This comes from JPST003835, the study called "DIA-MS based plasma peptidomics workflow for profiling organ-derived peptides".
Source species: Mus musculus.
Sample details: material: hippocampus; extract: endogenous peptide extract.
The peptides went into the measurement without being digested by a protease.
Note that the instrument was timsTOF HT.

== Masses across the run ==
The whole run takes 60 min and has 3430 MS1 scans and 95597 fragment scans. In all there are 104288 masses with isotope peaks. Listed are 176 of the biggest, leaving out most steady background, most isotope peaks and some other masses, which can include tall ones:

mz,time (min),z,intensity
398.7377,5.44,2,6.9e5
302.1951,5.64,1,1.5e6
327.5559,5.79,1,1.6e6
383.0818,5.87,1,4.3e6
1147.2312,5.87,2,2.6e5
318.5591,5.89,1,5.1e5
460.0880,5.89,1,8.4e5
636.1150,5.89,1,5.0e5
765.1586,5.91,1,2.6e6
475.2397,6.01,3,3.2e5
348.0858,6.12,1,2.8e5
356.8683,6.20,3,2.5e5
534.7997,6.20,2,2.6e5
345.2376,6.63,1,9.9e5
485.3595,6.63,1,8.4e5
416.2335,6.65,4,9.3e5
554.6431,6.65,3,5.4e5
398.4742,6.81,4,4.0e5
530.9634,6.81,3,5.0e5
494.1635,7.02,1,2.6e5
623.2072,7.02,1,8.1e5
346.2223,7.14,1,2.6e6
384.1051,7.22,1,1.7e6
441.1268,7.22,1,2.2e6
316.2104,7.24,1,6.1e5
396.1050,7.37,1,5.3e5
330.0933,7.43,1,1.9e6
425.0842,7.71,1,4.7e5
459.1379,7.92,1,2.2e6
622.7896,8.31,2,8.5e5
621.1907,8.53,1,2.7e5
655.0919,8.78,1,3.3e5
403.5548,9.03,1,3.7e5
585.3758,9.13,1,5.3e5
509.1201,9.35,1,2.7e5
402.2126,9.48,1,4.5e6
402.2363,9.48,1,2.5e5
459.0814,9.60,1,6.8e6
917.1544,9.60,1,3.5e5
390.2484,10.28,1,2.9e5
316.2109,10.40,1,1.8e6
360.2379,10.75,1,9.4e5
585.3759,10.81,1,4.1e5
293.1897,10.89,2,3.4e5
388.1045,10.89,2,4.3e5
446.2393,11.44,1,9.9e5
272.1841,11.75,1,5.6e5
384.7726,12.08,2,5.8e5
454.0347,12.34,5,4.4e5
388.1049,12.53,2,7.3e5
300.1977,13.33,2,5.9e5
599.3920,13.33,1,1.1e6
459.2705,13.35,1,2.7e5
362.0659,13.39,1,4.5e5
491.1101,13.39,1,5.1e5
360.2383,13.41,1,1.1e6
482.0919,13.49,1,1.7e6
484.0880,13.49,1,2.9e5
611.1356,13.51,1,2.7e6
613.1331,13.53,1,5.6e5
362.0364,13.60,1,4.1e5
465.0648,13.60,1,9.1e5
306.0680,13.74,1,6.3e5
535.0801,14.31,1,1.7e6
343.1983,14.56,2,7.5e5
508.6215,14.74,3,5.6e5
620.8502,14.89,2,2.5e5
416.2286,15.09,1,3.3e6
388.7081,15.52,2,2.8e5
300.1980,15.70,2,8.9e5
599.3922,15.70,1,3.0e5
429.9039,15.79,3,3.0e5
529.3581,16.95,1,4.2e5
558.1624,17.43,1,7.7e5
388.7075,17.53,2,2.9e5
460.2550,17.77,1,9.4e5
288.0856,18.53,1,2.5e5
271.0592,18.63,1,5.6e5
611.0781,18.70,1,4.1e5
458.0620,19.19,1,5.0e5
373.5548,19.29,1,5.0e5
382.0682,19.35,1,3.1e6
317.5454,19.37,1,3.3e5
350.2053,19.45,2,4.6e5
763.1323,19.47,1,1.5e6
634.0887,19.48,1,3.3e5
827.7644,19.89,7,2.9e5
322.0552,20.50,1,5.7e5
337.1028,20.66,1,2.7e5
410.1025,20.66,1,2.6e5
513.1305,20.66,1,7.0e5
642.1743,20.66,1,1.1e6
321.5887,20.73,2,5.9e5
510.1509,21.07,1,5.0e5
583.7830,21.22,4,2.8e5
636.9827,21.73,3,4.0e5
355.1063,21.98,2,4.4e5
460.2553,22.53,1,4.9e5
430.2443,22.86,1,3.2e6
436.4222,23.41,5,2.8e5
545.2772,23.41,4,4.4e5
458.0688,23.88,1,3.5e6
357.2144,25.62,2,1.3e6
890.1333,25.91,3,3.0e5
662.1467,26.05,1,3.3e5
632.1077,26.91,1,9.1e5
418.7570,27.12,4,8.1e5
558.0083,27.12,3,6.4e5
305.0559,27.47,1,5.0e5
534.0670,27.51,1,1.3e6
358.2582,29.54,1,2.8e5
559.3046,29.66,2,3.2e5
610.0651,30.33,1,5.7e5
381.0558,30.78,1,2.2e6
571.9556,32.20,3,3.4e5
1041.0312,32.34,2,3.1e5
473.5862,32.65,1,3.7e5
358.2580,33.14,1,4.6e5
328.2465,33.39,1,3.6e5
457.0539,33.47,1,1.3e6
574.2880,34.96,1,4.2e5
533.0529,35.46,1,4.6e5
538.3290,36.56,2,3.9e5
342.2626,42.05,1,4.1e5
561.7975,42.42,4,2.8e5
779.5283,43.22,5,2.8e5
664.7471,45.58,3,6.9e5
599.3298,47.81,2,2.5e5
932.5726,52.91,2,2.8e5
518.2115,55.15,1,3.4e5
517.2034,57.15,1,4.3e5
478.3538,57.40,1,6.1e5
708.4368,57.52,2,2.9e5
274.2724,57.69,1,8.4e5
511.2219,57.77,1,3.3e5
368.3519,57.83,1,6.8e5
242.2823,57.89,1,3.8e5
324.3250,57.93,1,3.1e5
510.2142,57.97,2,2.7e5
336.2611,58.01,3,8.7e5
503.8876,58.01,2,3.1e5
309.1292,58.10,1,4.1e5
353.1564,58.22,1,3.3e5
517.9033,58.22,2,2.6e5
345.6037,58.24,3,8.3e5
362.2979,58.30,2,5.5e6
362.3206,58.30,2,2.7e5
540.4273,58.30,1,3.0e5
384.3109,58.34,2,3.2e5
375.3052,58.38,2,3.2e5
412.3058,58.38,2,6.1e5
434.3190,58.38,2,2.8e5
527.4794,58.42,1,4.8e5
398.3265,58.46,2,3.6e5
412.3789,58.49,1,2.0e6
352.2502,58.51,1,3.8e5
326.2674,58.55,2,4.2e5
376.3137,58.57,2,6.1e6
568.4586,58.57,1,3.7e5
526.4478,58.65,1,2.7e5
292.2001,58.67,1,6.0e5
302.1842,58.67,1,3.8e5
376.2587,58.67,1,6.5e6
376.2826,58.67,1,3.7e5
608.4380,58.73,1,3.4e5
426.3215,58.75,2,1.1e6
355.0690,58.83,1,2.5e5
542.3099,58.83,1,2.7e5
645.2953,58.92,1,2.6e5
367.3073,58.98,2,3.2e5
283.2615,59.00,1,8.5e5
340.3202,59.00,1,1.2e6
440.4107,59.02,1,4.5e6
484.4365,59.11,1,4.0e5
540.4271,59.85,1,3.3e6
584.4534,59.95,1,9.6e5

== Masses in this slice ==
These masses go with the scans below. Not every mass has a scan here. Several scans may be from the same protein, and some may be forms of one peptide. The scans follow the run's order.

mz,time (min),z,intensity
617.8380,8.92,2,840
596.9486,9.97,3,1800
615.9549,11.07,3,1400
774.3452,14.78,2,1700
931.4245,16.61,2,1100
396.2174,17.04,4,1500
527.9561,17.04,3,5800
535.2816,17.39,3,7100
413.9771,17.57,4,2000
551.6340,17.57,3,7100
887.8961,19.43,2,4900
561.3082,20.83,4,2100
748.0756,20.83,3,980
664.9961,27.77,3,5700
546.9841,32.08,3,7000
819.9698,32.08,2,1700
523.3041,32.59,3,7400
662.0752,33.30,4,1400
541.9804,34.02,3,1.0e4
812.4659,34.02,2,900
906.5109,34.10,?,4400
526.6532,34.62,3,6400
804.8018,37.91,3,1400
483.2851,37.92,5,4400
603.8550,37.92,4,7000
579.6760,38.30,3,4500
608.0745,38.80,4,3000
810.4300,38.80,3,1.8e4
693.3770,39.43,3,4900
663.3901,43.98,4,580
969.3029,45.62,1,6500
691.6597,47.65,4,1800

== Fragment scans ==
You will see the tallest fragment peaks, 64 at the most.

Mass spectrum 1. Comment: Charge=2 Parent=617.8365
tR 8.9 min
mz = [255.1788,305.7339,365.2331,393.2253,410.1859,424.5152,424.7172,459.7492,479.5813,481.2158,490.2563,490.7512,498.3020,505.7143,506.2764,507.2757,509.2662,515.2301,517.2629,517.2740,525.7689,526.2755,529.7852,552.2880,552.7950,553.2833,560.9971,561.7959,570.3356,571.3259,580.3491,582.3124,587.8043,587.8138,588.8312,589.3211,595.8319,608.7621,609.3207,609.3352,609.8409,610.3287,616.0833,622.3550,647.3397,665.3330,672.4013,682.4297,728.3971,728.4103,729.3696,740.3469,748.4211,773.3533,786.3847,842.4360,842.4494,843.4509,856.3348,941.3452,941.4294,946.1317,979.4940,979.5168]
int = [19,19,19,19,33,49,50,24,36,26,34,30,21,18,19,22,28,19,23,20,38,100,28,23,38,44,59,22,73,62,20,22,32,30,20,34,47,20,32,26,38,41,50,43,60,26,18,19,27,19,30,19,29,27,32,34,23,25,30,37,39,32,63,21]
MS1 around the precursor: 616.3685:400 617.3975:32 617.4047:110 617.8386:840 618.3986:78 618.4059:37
Interpreted peaks: 393.2253 is b4 | 459.7492 is b9^2 | 490.2563 is y9^2 | 507.2757 is b5 | 517.2629 is y10-NH3^2 | 525.7689 is y10^2 | 552.2880 is b11^2 | 570.3356 is y5 | 582.3124 is y11^2 | 609.3207 is prec-NH3^2 | 665.3330 is b7 | 728.4103 is y7 | 842.4494 is y8 | 843.4509 is y8 13C | 979.5168 is y9
Candidates:
- ALAHNGTPRNAI (very high, 99%)
Protein: Ras-related GTP-binding protein C (Rragc, Q99K70)

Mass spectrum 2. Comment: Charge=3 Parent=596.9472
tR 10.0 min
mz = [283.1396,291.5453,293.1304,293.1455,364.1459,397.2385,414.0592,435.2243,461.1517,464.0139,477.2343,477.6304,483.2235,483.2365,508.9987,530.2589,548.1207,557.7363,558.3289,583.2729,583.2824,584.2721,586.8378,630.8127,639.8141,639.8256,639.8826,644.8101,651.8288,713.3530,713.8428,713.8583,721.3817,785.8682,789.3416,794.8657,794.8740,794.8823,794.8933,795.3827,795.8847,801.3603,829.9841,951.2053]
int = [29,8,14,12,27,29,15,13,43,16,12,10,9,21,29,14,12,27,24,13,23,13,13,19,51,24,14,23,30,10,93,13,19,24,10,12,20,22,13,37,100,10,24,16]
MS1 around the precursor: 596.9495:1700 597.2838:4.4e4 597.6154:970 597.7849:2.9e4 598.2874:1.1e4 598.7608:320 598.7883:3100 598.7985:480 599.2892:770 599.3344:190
Interpreted peaks: 293.1304 is y2 | 364.1459 is b3 | 530.2589 is y13^3 | 583.2729 is y10^2 | 630.8127 is y11-H2O^2 | 639.8141 is y11^2 | 713.3530 is y12^2 | 713.8583 is y12^2 13C | 721.3817 is y6 | 785.8682 is y13-H2O^2 | 794.8823 is y13^2 | 795.3827 is y13^2 13C
Candidates:
- AEYFLDSQNGDKKHH (high, 90%)
Protein: NADH dehydrogenase [ubiquinone] 1 beta subcomplex subunit 3 (Ndufb3, Q9CQZ6)

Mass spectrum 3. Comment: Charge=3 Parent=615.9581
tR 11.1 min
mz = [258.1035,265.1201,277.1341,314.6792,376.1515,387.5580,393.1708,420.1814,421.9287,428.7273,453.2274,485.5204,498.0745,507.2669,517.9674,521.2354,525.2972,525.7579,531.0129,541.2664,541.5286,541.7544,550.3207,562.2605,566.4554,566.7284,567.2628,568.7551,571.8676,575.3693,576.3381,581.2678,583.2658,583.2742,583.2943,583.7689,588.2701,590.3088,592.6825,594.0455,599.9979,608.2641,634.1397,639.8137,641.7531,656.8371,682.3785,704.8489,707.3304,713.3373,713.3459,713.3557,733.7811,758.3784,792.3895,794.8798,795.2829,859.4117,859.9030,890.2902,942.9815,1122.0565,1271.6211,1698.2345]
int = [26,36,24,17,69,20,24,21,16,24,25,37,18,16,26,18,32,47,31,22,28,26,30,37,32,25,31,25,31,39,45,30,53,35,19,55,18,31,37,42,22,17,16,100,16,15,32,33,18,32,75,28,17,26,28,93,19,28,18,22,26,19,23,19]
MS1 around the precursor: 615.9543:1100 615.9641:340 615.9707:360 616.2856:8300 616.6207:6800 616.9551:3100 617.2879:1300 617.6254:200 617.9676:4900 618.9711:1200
Relative to scan 2, the neutral mass is about 57.03 Da heavier. Shared peaks include scan 2's y10^2, y11^2, y12^2 and y13^2.
Interpreted peaks: 258.1035 is b3 | 525.7579 is y9^2 | 583.2742 is y10^2 | 639.8137 is y11^2 | 713.3459 is y12^2 | 794.8798 is y13^2 | 859.4117 is y14^2
Candidates:
- GAEYFLDSQNGDKKHH (high, 90%)
Protein: NADH dehydrogenase [ubiquinone] 1 beta subcomplex subunit 3 (Ndufb3, Q9CQZ6)

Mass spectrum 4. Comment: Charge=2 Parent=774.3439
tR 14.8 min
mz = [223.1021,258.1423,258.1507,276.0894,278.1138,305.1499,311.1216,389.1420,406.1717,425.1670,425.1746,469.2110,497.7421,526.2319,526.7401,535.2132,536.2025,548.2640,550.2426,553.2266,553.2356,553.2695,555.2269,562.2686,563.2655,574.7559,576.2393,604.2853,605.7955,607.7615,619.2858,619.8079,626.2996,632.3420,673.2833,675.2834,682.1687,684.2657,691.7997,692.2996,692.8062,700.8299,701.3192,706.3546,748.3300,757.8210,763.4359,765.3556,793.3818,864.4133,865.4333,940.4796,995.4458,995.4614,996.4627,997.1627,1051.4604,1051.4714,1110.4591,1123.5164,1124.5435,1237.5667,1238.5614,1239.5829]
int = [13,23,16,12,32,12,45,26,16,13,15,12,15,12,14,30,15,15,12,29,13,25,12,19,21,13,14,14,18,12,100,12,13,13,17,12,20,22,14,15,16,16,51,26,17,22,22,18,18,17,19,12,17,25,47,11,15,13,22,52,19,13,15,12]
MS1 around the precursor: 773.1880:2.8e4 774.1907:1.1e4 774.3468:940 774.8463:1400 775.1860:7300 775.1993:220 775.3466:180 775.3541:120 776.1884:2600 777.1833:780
Interpreted peaks: 258.1423 is b3 | 278.1138 is int NY | 311.1216 is y2 | 406.1717 is int QNY | 425.1670 is y3 | 535.2132 is y4-H2O | 536.2025 is y4-NH3 | 550.2426 is b5 | 553.2266 is y4 | 555.2269 is y9-H2O^2 | 562.2686 is b10^2 | 619.2858 is b11^2 | 684.2657 is y5 | 691.7997 is b12-H2O^2 | 692.2996 is b12-NH3^2 | 692.8062 is b12-NH3^2 13C | 700.8299 is b12^2 | 706.3546 is b6 | 793.3818 is b7 | 864.4133 is b8 | 995.4614 is b9 | 1110.4591 is y9-NH3 | 1123.5164 is b10 | 1237.5667 is b11 | 1238.5614 is b11 13C
Candidates:
- SVAYERSAMQNYE (very high, 99%)
Protein: Protachykinin-1 (Tac1, P41539)

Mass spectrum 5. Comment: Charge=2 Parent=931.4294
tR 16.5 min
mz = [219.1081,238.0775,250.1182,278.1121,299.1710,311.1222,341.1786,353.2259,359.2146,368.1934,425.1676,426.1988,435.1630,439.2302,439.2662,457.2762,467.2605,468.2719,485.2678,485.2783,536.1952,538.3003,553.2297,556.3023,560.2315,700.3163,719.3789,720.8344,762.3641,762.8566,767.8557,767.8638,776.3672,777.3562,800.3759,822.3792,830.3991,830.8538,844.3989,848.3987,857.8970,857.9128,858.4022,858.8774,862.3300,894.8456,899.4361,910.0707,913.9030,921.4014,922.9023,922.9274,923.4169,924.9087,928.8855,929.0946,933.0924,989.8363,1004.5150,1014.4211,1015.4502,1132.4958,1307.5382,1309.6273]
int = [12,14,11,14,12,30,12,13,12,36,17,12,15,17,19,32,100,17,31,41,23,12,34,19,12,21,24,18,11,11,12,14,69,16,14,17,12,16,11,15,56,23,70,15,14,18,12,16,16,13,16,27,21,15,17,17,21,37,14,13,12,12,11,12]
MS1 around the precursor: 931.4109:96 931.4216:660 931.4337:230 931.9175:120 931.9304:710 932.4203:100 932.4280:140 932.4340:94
Compared with scan 4, the neutral mass is about 314.17 Da heavier. The peaks in common include that scan's y2, y3 and y4. Shifted by that mass, divided by the ion's charge: scan 4's b9 to 1309.6273 (b12 here), b11^2 to 776.3672 (b14^2 here), b12^2 to 857.8970 (b15^2 here).
Interpreted peaks: 250.1182 is int NY-CO | 278.1121 is int NY | 299.1710 is b3 | 311.1222 is y2 | 368.1934 is b4-H2O | 425.1676 is y3 | 457.2762 is a5 | 467.2605 is b5-H2O | 485.2678 is b5 | 536.1952 is y4-NH3 | 538.3003 is b6-H2O | 553.2297 is y4 | 556.3023 is b6 | 719.3789 is b7 | 767.8557 is b14-NH3^2 | 776.3672 is b14^2 | 830.3991 is b8-H2O | 830.8538 is y14-NH3^2 | 848.3987 is b8 | 857.8970 is b15^2 | 858.4022 is b15^2 13C | 922.9023 is prec-NH3^2 | 1004.5150 is b9 | 1014.4211 is y8 | 1309.6273 is b12
Candidates:
- ALNSVAYERSAM(ox)QNYE (very high, 99%)
Protein: Protachykinin-1 (Tac1, P41539)

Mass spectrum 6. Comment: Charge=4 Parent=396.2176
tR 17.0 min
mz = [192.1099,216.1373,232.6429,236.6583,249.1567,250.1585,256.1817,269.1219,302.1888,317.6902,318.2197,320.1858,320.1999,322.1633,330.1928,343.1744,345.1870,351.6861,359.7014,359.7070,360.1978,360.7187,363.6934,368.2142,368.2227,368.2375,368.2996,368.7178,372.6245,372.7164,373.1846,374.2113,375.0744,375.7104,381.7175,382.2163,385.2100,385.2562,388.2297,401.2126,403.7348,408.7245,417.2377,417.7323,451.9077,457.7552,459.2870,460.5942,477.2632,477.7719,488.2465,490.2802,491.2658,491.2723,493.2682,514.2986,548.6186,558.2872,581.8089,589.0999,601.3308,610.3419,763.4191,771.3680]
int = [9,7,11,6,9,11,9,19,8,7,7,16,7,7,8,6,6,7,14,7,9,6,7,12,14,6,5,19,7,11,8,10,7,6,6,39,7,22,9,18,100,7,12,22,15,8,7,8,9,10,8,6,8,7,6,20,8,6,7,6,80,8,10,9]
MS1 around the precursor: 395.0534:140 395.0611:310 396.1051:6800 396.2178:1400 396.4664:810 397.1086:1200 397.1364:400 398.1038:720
Interpreted peaks: 250.1585 is b4^2 | 256.1817 is b2 | 373.1846 is int SER | 382.2163 is b6^2 | 385.2562 is y3 | 401.2126 is y7-H2O^2 | 408.7245 is b7-H2O^2 | 417.7323 is b7^2 | 451.9077 is b11^3 | 491.2658 is b8^2 | 514.2986 is y4 | 601.3308 is y5 | 763.4191 is b6
Candidates:
- RVRSYTAFSERPL (very high, 99%)
Protein: F-box only protein 9 (Fbxo9, Q8BK06)

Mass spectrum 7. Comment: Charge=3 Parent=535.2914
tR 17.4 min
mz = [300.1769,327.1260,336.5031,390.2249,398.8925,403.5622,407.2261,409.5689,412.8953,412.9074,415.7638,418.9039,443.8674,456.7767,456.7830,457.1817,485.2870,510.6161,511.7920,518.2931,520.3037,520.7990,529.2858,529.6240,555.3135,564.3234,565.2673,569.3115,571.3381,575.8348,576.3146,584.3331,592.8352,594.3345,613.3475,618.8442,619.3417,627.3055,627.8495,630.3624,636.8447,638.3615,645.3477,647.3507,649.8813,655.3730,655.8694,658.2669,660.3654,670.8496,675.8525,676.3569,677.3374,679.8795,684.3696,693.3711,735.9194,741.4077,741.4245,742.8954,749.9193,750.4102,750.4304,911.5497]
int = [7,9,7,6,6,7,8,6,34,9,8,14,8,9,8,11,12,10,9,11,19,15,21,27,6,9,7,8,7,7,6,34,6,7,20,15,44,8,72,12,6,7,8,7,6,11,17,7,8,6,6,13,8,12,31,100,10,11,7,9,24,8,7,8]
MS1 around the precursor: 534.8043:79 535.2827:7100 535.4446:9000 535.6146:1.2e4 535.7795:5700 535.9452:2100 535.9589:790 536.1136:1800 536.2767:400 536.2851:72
Interpreted peaks: 485.2870 is b4 | 511.7920 is b9-NH3^2 | 520.3037 is b9^2 | 529.2858 is prec-H2O^3 | 529.6240 is prec-NH3^3 | 565.2673 is y5 | 584.3331 is b10^2 | 613.3475 is b5 | 618.8442 is b11-H2O^2 | 619.3417 is b11-NH3^2 | 627.8495 is b11^2 | 660.3654 is y12^2 | 684.3696 is b12-H2O^2 | 693.3711 is b12^2 | 741.4077 is b13-NH3^2 | 741.4245 is b6 | 749.9193 is b13^2 | 911.5497 is b8
Candidates:
- RQSLQKAVQQSMLS (very high, 99%)
Protein: Tax1-binding protein 3 (Tax1bp3, Q9DBG9)

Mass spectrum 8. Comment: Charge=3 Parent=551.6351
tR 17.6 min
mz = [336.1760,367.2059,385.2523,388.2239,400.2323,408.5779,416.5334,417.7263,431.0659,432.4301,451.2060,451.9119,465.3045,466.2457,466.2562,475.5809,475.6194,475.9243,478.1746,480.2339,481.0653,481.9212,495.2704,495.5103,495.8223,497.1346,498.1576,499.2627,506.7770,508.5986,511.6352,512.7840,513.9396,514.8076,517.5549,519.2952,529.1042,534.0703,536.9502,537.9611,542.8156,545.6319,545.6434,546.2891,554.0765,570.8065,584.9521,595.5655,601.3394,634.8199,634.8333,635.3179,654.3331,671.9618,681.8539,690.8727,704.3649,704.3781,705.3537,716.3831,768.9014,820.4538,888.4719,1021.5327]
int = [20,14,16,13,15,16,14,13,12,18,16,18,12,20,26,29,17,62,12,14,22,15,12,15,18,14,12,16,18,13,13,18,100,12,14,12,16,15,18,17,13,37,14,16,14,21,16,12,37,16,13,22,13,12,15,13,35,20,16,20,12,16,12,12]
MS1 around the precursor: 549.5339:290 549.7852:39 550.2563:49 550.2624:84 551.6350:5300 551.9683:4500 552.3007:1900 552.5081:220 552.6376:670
Against scan 6, the neutral mass is about 71.04 Da heavier. Shared peaks include scan 6's y3 and y5. Moved by the same mass, divided by the ion's charge: scan 6's b6^2 to 417.7263 (b7^2 here).
Interpreted peaks: 367.2059 is b6^2 | 385.2523 is y3 | 417.7263 is b7^2 | 465.3045 is b4-H2O | 545.6319 is prec-H2O^3 | 601.3394 is y5 | 634.8199 is b11^2 | 635.3179 is b11^2 13C | 704.3649 is b12-NH3^2 | 704.3781 is y12-H2O^2 | 716.3831 is b6-NH3 | 888.4719 is b8-NH3
Candidates:
- ARVRSYTAFSERPL (high, 90%)
Protein: F-box only protein 9 (Fbxo9, Q8BK06)

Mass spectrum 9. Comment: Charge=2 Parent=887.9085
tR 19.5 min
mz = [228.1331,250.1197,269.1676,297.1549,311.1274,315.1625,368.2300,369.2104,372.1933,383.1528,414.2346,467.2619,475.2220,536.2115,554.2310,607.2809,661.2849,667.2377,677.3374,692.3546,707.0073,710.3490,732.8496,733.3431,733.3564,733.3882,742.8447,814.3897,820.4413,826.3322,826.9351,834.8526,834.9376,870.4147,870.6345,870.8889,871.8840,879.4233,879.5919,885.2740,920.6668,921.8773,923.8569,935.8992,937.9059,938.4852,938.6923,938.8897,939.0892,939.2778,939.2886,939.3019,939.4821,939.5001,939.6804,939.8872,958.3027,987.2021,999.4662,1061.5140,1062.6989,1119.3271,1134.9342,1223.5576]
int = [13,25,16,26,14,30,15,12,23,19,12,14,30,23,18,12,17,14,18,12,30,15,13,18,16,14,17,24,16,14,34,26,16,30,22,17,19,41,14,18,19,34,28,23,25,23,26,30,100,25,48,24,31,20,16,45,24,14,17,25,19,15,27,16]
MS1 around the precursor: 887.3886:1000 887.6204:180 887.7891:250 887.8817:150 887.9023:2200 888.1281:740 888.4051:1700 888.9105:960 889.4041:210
Compared with scan 4, the neutral mass is about 227.13 Da heavier. Recurring here: that scan's y2. Shifted by that mass, divided by the ion's charge: that scan's b11^2 to 732.8496 (b13^2 here), b12^2 to 814.3897 (b14^2 here).
Interpreted peaks: 228.1331 is b2 | 297.1549 is b3-H2O | 311.1274 is y2 | 315.1625 is b3 | 414.2346 is b4 | 467.2619 is b5-H2O | 667.2377 is y5-NH3 | 732.8496 is b13^2 | 733.3564 is b13^2 13C | 814.3897 is b14^2
Candidates:
- LNSVAYERSAMQNYE (high, 90%)
Protein: Protachykinin-1 (Tac1, P41539)

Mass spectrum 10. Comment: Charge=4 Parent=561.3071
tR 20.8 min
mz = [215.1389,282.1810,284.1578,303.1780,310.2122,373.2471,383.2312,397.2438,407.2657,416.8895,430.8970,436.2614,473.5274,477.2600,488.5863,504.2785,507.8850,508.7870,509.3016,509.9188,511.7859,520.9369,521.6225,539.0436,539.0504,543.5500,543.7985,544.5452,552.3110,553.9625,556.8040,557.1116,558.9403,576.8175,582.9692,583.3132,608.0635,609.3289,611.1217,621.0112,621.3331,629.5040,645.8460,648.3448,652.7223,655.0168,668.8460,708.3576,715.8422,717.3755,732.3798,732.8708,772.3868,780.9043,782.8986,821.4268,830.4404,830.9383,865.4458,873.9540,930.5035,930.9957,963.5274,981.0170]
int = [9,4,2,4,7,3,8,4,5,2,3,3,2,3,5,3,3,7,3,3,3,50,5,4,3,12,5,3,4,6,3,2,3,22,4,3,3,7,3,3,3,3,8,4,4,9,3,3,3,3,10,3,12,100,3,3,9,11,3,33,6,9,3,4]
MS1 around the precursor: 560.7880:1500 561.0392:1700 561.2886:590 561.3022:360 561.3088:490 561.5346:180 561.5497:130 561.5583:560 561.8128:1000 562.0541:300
Interpreted peaks: 215.1389 is int LT | 282.1810 is b3 | 303.1780 is y2 | 383.2312 is b4 | 397.2438 is int LSVP | 488.5863 is y12^3 | 520.9369 is y13^3 | 543.5500 is y19^4 | 543.7985 is y19^4 13C | 553.9625 is y14^3 | 556.8040 is prec-H2O^4 | 576.8175 is y9^2 | 582.9692 is y15^3 | 732.3798 is y12^2 | 772.3868 is y13-NH3^2 | 780.9043 is y13^2 | 821.4268 is y14-H2O^2 | 830.4404 is y14^2 | 830.9383 is y14^2 13C | 865.4458 is y15-NH3^2 | 873.9540 is y15^2 | 930.5035 is y16^2 | 981.0170 is y17^2
Candidates:
- APLTLSVPSSHHQSLLRDRQ (high, 90%)
Protein: Dyslexia-associated protein KIAA0319-like protein (Kiaa0319l, Q8K135)

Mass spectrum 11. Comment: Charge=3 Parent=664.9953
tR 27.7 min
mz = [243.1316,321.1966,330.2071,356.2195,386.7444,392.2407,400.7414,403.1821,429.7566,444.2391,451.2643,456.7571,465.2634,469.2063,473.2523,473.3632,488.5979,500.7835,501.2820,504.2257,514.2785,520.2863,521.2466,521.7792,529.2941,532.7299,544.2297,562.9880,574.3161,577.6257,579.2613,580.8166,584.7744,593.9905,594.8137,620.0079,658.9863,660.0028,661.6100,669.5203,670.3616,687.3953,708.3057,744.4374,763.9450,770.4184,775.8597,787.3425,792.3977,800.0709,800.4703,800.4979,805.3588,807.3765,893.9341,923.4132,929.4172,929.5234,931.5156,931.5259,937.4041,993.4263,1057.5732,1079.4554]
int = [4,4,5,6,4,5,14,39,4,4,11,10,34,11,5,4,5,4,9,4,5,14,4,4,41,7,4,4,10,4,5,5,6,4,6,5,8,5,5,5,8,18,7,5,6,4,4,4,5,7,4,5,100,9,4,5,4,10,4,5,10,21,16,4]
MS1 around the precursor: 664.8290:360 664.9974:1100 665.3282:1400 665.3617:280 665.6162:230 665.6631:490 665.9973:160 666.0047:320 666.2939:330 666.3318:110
Interpreted peaks: 243.1316 is b4-H2O^2 | 356.2195 is int LLE | 400.7414 is b7^2 | 403.1821 is y7^2 | 456.7571 is b8-NH3^2 | 465.2634 is b8^2 | 500.7835 is b9^2 | 520.2863 is b10-H2O^2 | 529.2941 is b10^2 | 532.7299 is y10^2 | 544.2297 is int PESTE | 574.3161 is b5 | 579.2613 is y5 | 594.8137 is b11^2 | 658.9863 is prec-H2O^3 | 670.3616 is b6-NH3 | 687.3953 is b6 | 708.3057 is y6 | 787.3425 is y7-H2O | 800.4703 is b7 | 805.3588 is y7 | 929.5234 is b8 | 993.4263 is y9 | 1057.5732 is b10
Candidates:
- QFRAALLEAGMPESTEDK (very high, 99%)
Protein: (E3-independent) E2 ubiquitin-conjugating enzyme UBE2O (Ube2o, Q6ZPJ3)

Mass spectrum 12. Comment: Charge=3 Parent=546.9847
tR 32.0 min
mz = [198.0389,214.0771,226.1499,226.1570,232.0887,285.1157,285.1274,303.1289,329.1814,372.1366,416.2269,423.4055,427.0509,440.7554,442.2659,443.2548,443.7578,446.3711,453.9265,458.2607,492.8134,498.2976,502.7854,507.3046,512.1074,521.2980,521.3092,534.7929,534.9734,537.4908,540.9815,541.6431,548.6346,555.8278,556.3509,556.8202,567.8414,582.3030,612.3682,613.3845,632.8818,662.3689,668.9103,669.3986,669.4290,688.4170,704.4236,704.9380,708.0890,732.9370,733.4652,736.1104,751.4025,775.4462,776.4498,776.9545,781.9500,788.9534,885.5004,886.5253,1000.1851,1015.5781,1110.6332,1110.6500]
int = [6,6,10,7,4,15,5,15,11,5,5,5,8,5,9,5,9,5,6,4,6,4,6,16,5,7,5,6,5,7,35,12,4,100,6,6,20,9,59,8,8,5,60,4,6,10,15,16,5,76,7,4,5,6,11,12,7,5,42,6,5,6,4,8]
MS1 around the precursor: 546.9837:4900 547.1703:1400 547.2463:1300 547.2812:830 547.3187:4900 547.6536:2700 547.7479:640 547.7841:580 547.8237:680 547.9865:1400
Interpreted peaks: 226.1570 is int PK | 232.0887 is b3 | 285.1157 is b4-H2O | 303.1289 is b4 | 329.1814 is int SGAL | 443.2548 is y8^2 | 507.3046 is y9^2 | 540.9815 is prec-H2O^3 | 555.8278 is y10^2 | 582.3030 is int PKPQM | 612.3682 is y11^2 | 662.3689 is b13^2 | 668.9103 is y12^2 | 704.4236 is y13^2 | 732.9370 is y14^2 | 775.4462 is b15^2 | 776.4498 is y15^2 | 776.9545 is y15^2 13C | 885.5004 is y8 | 1110.6500 is y10
Candidates:
- SSGALLPKPQMRGLLA (very high, 99%)
Protein: Cytochrome c oxidase subunit 6C (Cox6c, Q9CPQ1)

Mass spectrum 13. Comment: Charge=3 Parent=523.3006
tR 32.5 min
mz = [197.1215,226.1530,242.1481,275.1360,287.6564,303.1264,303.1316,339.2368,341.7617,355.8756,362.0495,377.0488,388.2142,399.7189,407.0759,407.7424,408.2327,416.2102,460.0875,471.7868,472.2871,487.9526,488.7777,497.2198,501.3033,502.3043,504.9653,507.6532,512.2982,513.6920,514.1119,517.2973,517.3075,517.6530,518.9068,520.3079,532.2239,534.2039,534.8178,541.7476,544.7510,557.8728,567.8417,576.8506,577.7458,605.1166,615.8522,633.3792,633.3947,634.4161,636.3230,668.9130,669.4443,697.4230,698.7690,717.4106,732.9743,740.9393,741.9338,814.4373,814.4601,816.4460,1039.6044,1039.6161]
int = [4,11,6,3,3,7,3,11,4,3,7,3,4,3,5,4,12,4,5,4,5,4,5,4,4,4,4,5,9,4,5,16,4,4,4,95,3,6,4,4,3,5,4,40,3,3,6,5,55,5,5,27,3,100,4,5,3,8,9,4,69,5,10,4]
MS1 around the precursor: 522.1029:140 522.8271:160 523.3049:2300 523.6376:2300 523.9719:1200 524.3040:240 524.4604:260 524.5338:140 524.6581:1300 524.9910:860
Compared with scan 12, the neutral mass is about 71.05 Da lighter. Recurring here: scan 12's b4. Shifted by that mass, divided by the ion's charge: scan 12's y8 to 814.4601 (y7 here), y9^2 to 471.7868 (y8^2 here), y10 to 1039.6044 (y9 here), y10^2 to 520.3079 (y9^2 here), y11^2 to 576.8506 (y10^2 here).
Interpreted peaks: 275.1360 is a4 | 303.1316 is b4 | 416.2102 is b5 | 471.7868 is y8^2 | 517.2973 is prec-H2O^3 | 520.3079 is y9^2 | 576.8506 is y10^2 | 633.3947 is y11^2 | 668.9130 is y12^2 | 697.4230 is y13^2 | 717.4106 is y6 | 740.9393 is y14^2 | 814.4601 is y7 | 1039.6044 is y9
Candidates:
- SSGALLPKPQMRGLL (high, 90%)
Protein: Cytochrome c oxidase subunit 6C (Cox6c, Q9CPQ1)

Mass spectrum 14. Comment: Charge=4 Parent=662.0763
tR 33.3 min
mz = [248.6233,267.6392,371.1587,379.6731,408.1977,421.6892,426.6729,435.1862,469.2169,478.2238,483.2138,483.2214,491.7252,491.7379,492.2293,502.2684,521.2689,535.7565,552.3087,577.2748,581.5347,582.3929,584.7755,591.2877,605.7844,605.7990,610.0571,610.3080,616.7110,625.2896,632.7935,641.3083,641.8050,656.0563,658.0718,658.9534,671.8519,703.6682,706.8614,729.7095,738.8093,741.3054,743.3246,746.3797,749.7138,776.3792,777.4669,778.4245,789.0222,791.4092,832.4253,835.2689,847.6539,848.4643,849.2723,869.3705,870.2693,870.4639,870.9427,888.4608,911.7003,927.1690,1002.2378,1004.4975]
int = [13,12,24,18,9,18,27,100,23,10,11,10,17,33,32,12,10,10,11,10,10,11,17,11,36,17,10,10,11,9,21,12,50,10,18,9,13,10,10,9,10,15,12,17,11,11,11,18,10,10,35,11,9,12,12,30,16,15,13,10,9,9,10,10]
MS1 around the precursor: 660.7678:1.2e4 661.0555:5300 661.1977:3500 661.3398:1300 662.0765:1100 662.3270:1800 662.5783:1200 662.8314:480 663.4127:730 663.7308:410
Interpreted peaks: 371.1587 is b6^2 | 426.6729 is b7-NH3^2 | 435.1862 is b7^2 | 478.2238 is b4-H2O | 483.2138 is b8-NH3^2 | 491.7252 is b8^2 | 605.7844 is b10^2 | 632.7935 is b11-NH3^2 | 641.3083 is b11^2 | 741.3054 is b6 | 832.4253 is y13^2 | 869.3705 is b7
Candidates:
- SHRDMNQILDAYENKKPFYLY (high, 90%)
Protein: Tryptophan--tRNA ligase, cytoplasmic (Wars1, P32921)

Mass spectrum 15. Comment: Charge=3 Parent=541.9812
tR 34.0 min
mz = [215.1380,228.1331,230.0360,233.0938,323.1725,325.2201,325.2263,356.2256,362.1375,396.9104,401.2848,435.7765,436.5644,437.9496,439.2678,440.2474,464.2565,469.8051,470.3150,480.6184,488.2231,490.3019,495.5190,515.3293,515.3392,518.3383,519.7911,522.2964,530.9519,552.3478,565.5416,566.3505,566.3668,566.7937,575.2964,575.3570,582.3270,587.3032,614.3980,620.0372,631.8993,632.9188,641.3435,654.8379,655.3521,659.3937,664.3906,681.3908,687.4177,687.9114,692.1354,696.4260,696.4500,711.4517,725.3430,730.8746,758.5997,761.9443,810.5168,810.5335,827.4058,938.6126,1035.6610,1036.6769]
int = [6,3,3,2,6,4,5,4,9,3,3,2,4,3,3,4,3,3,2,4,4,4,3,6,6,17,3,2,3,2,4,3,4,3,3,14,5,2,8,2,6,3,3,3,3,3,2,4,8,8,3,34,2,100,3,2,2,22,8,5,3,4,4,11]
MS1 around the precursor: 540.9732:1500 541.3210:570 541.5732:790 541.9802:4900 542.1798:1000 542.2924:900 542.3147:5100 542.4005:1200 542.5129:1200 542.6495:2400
Interpreted peaks: 228.1331 is int IN | 233.0938 is b2 | 325.2201 is int PKV | 356.2256 is y6^2 | 362.1375 is b3 | 401.2848 is y3 | 439.2678 is int NPKV | 469.8051 is y8^2 | 515.3293 is y4 | 518.3383 is y9^2 | 575.3570 is y10^2 | 614.3980 is y5 | 631.8993 is y11^2 | 687.4177 is y12-H2O^2 | 687.9114 is y12-NH3^2 | 696.4260 is y12^2 | 711.4517 is y6 | 761.9443 is y13^2 | 810.5168 is y7 | 938.6126 is y8 | 1035.6610 is y9
Candidates:
- TMEINPKVPVNLLR (very high, 99%)
Protein: Cytoplasmic dynein 1 heavy chain 1 (Dync1h1, Q9JHU4)

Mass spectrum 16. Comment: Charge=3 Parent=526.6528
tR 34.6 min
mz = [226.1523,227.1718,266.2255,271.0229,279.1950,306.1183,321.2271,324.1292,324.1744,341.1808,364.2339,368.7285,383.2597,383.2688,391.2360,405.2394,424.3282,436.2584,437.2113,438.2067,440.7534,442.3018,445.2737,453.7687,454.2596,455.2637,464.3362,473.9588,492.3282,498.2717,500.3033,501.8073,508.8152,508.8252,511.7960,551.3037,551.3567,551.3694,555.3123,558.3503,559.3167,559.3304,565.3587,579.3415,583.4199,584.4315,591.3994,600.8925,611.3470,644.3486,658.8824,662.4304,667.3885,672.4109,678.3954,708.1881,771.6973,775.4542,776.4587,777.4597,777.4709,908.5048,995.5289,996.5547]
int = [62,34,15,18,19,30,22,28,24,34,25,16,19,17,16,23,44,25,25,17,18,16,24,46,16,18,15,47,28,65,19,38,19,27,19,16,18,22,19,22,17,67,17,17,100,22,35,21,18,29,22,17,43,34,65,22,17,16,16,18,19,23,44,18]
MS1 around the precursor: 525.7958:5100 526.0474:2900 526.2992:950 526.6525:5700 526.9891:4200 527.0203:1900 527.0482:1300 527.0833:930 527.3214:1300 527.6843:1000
Interpreted peaks: 324.1292 is int HAD | 341.1808 is int DPK | 364.2339 is int LIH | 405.2394 is b7^2 | 440.7534 is b8^2 | 453.7687 is y8^2 | 492.3282 is int KLIH | 498.2717 is b9^2 | 501.8073 is y9-NH3^2 | 558.3503 is y10-NH3^2 | 559.3304 is b5 | 583.4199 is y5 | 658.8824 is b12-NH3^2 | 667.3885 is b12^2 | 672.4109 is b6 | 995.5289 is b9
Candidates:
- SMVKLIHADPKLLL (high, 90%)
Protein: Neurofibromin (Nf1, Q04690)

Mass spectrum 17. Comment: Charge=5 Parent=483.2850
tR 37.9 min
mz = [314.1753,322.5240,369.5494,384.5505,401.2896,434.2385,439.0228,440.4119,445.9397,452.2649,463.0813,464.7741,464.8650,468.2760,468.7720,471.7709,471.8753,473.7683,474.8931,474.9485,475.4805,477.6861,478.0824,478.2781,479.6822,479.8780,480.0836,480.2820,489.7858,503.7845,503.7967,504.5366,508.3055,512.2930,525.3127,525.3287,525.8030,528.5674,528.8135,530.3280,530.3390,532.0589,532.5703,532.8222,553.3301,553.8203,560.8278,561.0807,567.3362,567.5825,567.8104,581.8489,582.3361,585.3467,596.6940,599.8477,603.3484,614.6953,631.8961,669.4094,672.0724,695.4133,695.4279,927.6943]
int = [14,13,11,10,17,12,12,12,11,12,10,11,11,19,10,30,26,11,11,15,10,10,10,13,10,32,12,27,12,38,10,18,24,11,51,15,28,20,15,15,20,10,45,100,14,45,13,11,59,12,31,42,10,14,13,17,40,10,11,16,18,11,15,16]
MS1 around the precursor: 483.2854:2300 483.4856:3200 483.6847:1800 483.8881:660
Interpreted peaks: 384.5505 is b9^3 | 401.2896 is y3 | 434.2385 is b7^2 | 479.6822 is prec-H2O^5 | 479.8780 is prec-NH3^5 | 503.7845 is b8-NH3^2 | 512.2930 is b8^2 | 525.3127 is y8^2 | 530.3280 is y4 | 567.8104 is b9-NH3^2 | 581.8489 is y9^2 | 582.3361 is int PSRLQ | 669.4094 is y5-NH3 | 695.4133 is y11^2
Candidates:
- (ac)-SRPSRLQRQVLSLYRELLR (high, 90%)
Protein: Succinate dehydrogenase assembly factor 1, mitochondrial (Sdhaf1, Q3U276)

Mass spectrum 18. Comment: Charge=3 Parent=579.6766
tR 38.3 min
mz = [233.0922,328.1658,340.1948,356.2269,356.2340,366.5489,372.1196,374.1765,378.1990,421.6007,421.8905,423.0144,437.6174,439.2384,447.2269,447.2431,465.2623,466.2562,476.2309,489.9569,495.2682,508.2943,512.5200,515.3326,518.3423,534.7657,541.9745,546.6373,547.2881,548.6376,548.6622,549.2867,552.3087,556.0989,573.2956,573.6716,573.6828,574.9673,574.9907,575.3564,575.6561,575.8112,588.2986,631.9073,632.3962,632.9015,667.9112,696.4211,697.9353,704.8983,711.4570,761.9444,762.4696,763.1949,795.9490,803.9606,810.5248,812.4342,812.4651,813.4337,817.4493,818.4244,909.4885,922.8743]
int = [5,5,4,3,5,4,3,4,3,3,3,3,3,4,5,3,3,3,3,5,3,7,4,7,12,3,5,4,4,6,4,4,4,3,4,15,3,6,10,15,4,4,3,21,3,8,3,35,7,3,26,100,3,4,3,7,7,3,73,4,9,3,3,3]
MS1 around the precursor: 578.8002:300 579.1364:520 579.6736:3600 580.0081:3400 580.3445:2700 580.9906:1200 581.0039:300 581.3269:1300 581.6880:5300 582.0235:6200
Compared with scan 15, this peptide measures about 113.09 Da heavier. Recurring here: scan 15's y6, y6^2, y7, y9^2, y10^2, y11^2, y12^2 and y13^2.
Interpreted peaks: 328.1658 is b3-H2O | 356.2269 is y6^2 | 374.1765 is int MEI | 515.3326 is y4 | 518.3423 is y9^2 | 573.6716 is prec-H2O^3 | 575.3564 is y10^2 | 588.2986 is b5 | 631.9073 is y11^2 | 696.4211 is y12^2 | 711.4570 is y6 | 761.9444 is y13^2 | 803.9606 is y14-NH3^2 | 810.5248 is y7 | 812.4651 is y14^2 | 909.4885 is b8-H2O
Candidates:
- LTMEINPKVPVNLLR (very high, 99%)
Protein: Cytoplasmic dynein 1 heavy chain 1 (Dync1h1, Q9JHU4)

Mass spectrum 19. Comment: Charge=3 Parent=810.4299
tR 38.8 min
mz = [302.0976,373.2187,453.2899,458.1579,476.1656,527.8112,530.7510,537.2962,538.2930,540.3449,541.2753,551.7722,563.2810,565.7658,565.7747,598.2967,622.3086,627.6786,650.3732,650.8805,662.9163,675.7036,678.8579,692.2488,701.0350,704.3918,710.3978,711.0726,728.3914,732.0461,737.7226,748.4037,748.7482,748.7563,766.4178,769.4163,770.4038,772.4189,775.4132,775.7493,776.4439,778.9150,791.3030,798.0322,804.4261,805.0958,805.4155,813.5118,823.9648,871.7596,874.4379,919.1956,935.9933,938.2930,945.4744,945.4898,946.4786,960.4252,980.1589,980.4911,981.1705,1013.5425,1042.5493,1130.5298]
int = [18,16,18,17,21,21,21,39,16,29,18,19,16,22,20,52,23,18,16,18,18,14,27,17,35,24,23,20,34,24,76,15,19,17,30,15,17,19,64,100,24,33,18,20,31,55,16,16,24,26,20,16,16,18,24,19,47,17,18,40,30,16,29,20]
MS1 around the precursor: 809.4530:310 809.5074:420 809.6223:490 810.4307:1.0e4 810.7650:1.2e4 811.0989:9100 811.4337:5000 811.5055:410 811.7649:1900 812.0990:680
Interpreted peaks: 302.0976 is b3 | 458.1579 is b5-H2O | 476.1656 is b5 | 537.2962 is y10^2 | 541.2753 is y5 | 565.7658 is b11^2 | 598.2967 is y6 | 622.3086 is b12^2 | 650.3732 is y12^2 | 650.8805 is y12^2 13C | 678.8579 is b13^2 | 748.4037 is y21^3 | 769.4163 is b15-H2O^2 | 804.4261 is prec-H2O^3 | 874.4379 is y8 | 935.9933 is b18-H2O^2 | 945.4744 is y9 | 960.4252 is b9 | 1013.5425 is b19^2 | 1130.5298 is b11
Candidates:
- DADSSVEKQVALLKALYGHGQIS (very high, 99%)
Protein: Protachykinin-1 (Tac1, P41539)

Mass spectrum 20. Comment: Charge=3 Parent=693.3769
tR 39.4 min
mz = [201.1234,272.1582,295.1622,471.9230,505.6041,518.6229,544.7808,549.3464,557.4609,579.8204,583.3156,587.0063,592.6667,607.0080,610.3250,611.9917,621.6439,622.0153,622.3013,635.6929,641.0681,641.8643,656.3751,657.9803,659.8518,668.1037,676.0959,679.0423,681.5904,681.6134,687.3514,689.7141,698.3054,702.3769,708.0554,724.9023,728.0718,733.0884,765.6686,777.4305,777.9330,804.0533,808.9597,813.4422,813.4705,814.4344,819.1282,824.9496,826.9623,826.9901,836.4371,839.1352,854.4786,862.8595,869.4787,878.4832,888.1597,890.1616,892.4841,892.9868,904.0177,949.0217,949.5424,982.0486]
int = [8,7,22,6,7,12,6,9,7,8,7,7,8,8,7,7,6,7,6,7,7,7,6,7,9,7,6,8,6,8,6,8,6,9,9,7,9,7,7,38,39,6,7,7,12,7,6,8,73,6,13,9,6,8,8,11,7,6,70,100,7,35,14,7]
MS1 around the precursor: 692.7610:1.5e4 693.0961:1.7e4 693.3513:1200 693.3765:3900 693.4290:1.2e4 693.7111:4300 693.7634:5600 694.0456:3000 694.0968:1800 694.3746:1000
Interpreted peaks: 201.1234 is b2 | 272.1582 is b3 | 295.1622 is y2 | 777.4305 is b14^2 | 777.9330 is b14^2 13C | 826.9623 is b15^2 | 892.4841 is b16^2 | 892.9868 is b16^2 13C | 949.0217 is b17^2
Candidates:
- SLAMTKPDRQLIAQVMLY (high, 90%)
Protein: Cytoplasmic dynein 1 heavy chain 1 (Dync1h1, Q9JHU4)

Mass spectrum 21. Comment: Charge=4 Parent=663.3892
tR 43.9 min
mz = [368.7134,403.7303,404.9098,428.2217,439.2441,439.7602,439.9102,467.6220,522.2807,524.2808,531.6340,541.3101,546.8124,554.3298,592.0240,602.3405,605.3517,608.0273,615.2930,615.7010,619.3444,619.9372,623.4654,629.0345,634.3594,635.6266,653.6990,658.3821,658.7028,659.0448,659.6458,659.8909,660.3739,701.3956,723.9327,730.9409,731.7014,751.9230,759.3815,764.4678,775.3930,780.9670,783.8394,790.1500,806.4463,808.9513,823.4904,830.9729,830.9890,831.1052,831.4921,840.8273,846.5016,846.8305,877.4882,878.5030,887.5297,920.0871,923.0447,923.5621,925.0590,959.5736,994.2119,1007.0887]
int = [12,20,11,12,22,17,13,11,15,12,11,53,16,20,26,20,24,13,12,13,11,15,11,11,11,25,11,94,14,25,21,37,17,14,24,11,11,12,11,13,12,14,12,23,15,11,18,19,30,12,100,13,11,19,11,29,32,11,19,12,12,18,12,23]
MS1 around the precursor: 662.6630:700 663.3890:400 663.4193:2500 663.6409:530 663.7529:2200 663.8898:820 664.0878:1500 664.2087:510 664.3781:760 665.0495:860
Interpreted peaks: 403.7303 is b8^2 | 428.2217 is b4 | 439.2441 is b9^2 | 524.2808 is b5-NH3 | 541.3101 is b5 | 554.3298 is y13^3 | 592.0240 is y14^3 | 615.7010 is y15^3 | 658.3821 is b13-NH3^2 | 723.9327 is y11^2 | 730.9409 is b14^2 | 806.4463 is b8 | 830.9890 is y13^2 | 846.5016 is y22^3 | 846.8305 is y22^3 13C | 877.4882 is b9 | 887.5297 is y14^2 | 923.0447 is y15^2 | 1007.0887 is y17^2
Candidates:
- (ac)-AASRLPPAALTLKQFMRRQQVLL (high, 90%)
Protein: LYR motif-containing protein 2 (Lyrm2, Q8R033)

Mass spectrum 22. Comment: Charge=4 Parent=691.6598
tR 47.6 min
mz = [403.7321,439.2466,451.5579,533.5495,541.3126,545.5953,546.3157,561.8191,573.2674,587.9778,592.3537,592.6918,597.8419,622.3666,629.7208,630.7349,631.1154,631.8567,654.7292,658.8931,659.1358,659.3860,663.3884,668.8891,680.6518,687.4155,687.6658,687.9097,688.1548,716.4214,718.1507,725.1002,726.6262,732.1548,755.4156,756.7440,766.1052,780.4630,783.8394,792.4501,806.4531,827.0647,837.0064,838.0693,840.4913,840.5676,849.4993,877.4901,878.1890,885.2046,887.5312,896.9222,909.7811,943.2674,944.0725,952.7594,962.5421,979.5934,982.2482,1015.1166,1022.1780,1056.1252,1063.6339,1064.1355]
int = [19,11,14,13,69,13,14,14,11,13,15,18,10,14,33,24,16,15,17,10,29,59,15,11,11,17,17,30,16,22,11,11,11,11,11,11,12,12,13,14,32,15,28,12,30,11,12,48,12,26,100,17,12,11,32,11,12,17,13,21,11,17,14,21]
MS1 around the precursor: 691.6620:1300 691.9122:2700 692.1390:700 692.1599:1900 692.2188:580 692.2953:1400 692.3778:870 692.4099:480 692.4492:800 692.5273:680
Against scan 21, the neutral mass is about 113.08 Da heavier. Recurring here: scan 21's b5, b8, b8^2, b9 and b9^2. Shifted by that mass, divided by the ion's charge: scan 21's y11^2 to 780.4630 (y12^2 here), y13^2 to 887.5312 (y14^2 here), y14^2 to 944.0725 (y15^2 here), y14^3 to 629.7208 (y15^3 here), y15^2 to 979.5934 (y16^2 here).
Interpreted peaks: 403.7321 is b8^2 | 439.2466 is b9^2 | 541.3126 is b5 | 546.3157 is b11^2 | 629.7208 is y15^3 | 687.4155 is prec-NH3^4 | 687.6658 is prec-NH3^4 13C | 716.4214 is y11^2 | 780.4630 is y12^2 | 806.4531 is b8 | 837.0064 is y13^2 | 840.4913 is b22^3 | 849.4993 is a9 | 877.4901 is b9 | 878.1890 is b23^3 | 887.5312 is y14^2 | 944.0725 is y15^2 | 979.5934 is y16^2 | 1015.1166 is y17^2 | 1063.6339 is y18^2 | 1064.1355 is y18^2 13C
Candidates:
- (ac)-AASRLPPAALTLKQFMRRQQVLLL (high, 90%)
Protein: LYR motif-containing protein 2 (Lyrm2, Q8R033)

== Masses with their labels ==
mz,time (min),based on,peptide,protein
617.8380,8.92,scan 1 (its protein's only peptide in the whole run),ALAHNGTPRNAI,Rragc (rests on one peptide)
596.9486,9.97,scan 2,AEYFLDSQNGDKKHH,Ndufb3
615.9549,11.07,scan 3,GAEYFLDSQNGDKKHH,Ndufb3
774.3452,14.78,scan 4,SVAYERSAMQNYE,Tac1
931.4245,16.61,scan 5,ALNSVAYERSAM(ox)QNYE,Tac1
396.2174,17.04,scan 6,RVRSYTAFSERPL,Fbxo9
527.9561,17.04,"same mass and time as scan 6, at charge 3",RVRSYTAFSERPL,Fbxo9
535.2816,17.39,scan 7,RQSLQKAVQQSMLS,Tax1bp3
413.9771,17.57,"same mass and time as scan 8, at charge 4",ARVRSYTAFSERPL,Fbxo9
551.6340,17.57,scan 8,ARVRSYTAFSERPL,Fbxo9
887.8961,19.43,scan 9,LNSVAYERSAMQNYE,Tac1
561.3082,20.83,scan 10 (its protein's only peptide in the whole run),APLTLSVPSSHHQSLLRDRQ,Kiaa0319l (rests on one peptide)
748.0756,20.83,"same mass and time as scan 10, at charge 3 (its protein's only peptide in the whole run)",APLTLSVPSSHHQSLLRDRQ,Kiaa0319l (rests on one peptide)
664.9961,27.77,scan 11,QFRAALLEAGMPESTEDK,Ube2o
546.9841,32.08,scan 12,SSGALLPKPQMRGLLA,Cox6c
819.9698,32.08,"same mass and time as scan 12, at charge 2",SSGALLPKPQMRGLLA,Cox6c
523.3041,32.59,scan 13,SSGALLPKPQMRGLL,Cox6c
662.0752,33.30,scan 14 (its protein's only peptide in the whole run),SHRDMNQILDAYENKKPFYLY,Wars1 (rests on one peptide)
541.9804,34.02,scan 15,TMEINPKVPVNLLR,Dync1h1
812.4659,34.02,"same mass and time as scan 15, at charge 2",TMEINPKVPVNLLR,Dync1h1
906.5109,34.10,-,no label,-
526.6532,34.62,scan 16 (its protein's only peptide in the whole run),SMVKLIHADPKLLL,Nf1 (rests on one peptide)
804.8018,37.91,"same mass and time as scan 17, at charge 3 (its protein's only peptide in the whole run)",(ac)-SRPSRLQRQVLSLYRELLR,Sdhaf1 (rests on one peptide)
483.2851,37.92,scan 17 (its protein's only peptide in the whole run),(ac)-SRPSRLQRQVLSLYRELLR,Sdhaf1 (rests on one peptide)
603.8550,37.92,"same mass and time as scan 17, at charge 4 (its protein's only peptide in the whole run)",(ac)-SRPSRLQRQVLSLYRELLR,Sdhaf1 (rests on one peptide)
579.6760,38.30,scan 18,LTMEINPKVPVNLLR,Dync1h1
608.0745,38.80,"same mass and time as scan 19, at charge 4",DADSSVEKQVALLKALYGHGQIS,Tac1
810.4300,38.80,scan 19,DADSSVEKQVALLKALYGHGQIS,Tac1
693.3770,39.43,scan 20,SLAMTKPDRQLIAQVMLY,Dync1h1
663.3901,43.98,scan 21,(ac)-AASRLPPAALTLKQFMRRQQVLL,Lyrm2
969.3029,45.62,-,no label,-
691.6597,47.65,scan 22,(ac)-AASRLPPAALTLKQFMRRQQVLLL,Lyrm2

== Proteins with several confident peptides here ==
- Scans 2 and 3: 2 peptides of NADH dehydrogenase [ubiquinone] 1 beta subcomplex subunit 3 (Ndufb3, Q9CQZ6). These scans cover residues 89-104 of its 104 residues.
- Scans 4, 5, 9 and 19: 4 peptides of Protachykinin-1 (Tac1, P41539). These scans cover residues 72-94 and 111-126 of its 130 residues.
- Scans 6 and 8: 2 peptides of F-box only protein 9 (Fbxo9, Q8BK06). These scans cover residues 424-437 of its 437 residues.
- Scans 12 and 13: 2 peptides of Cytochrome c oxidase subunit 6C (Cox6c, Q9CPQ1). These scans cover residues 2-17 of its 76 residues.
- Scans 15, 18 and 20: 3 peptides of Cytoplasmic dynein 1 heavy chain 1 (Dync1h1, Q9JHU4). These scans cover residues 2036-2053 and 4124-4138 of its 4644 residues.
- Scans 21 and 22: 2 peptides of LYR motif-containing protein 2 (Lyrm2, Q8R033). These scans cover residues 2-25 of its 88 residues.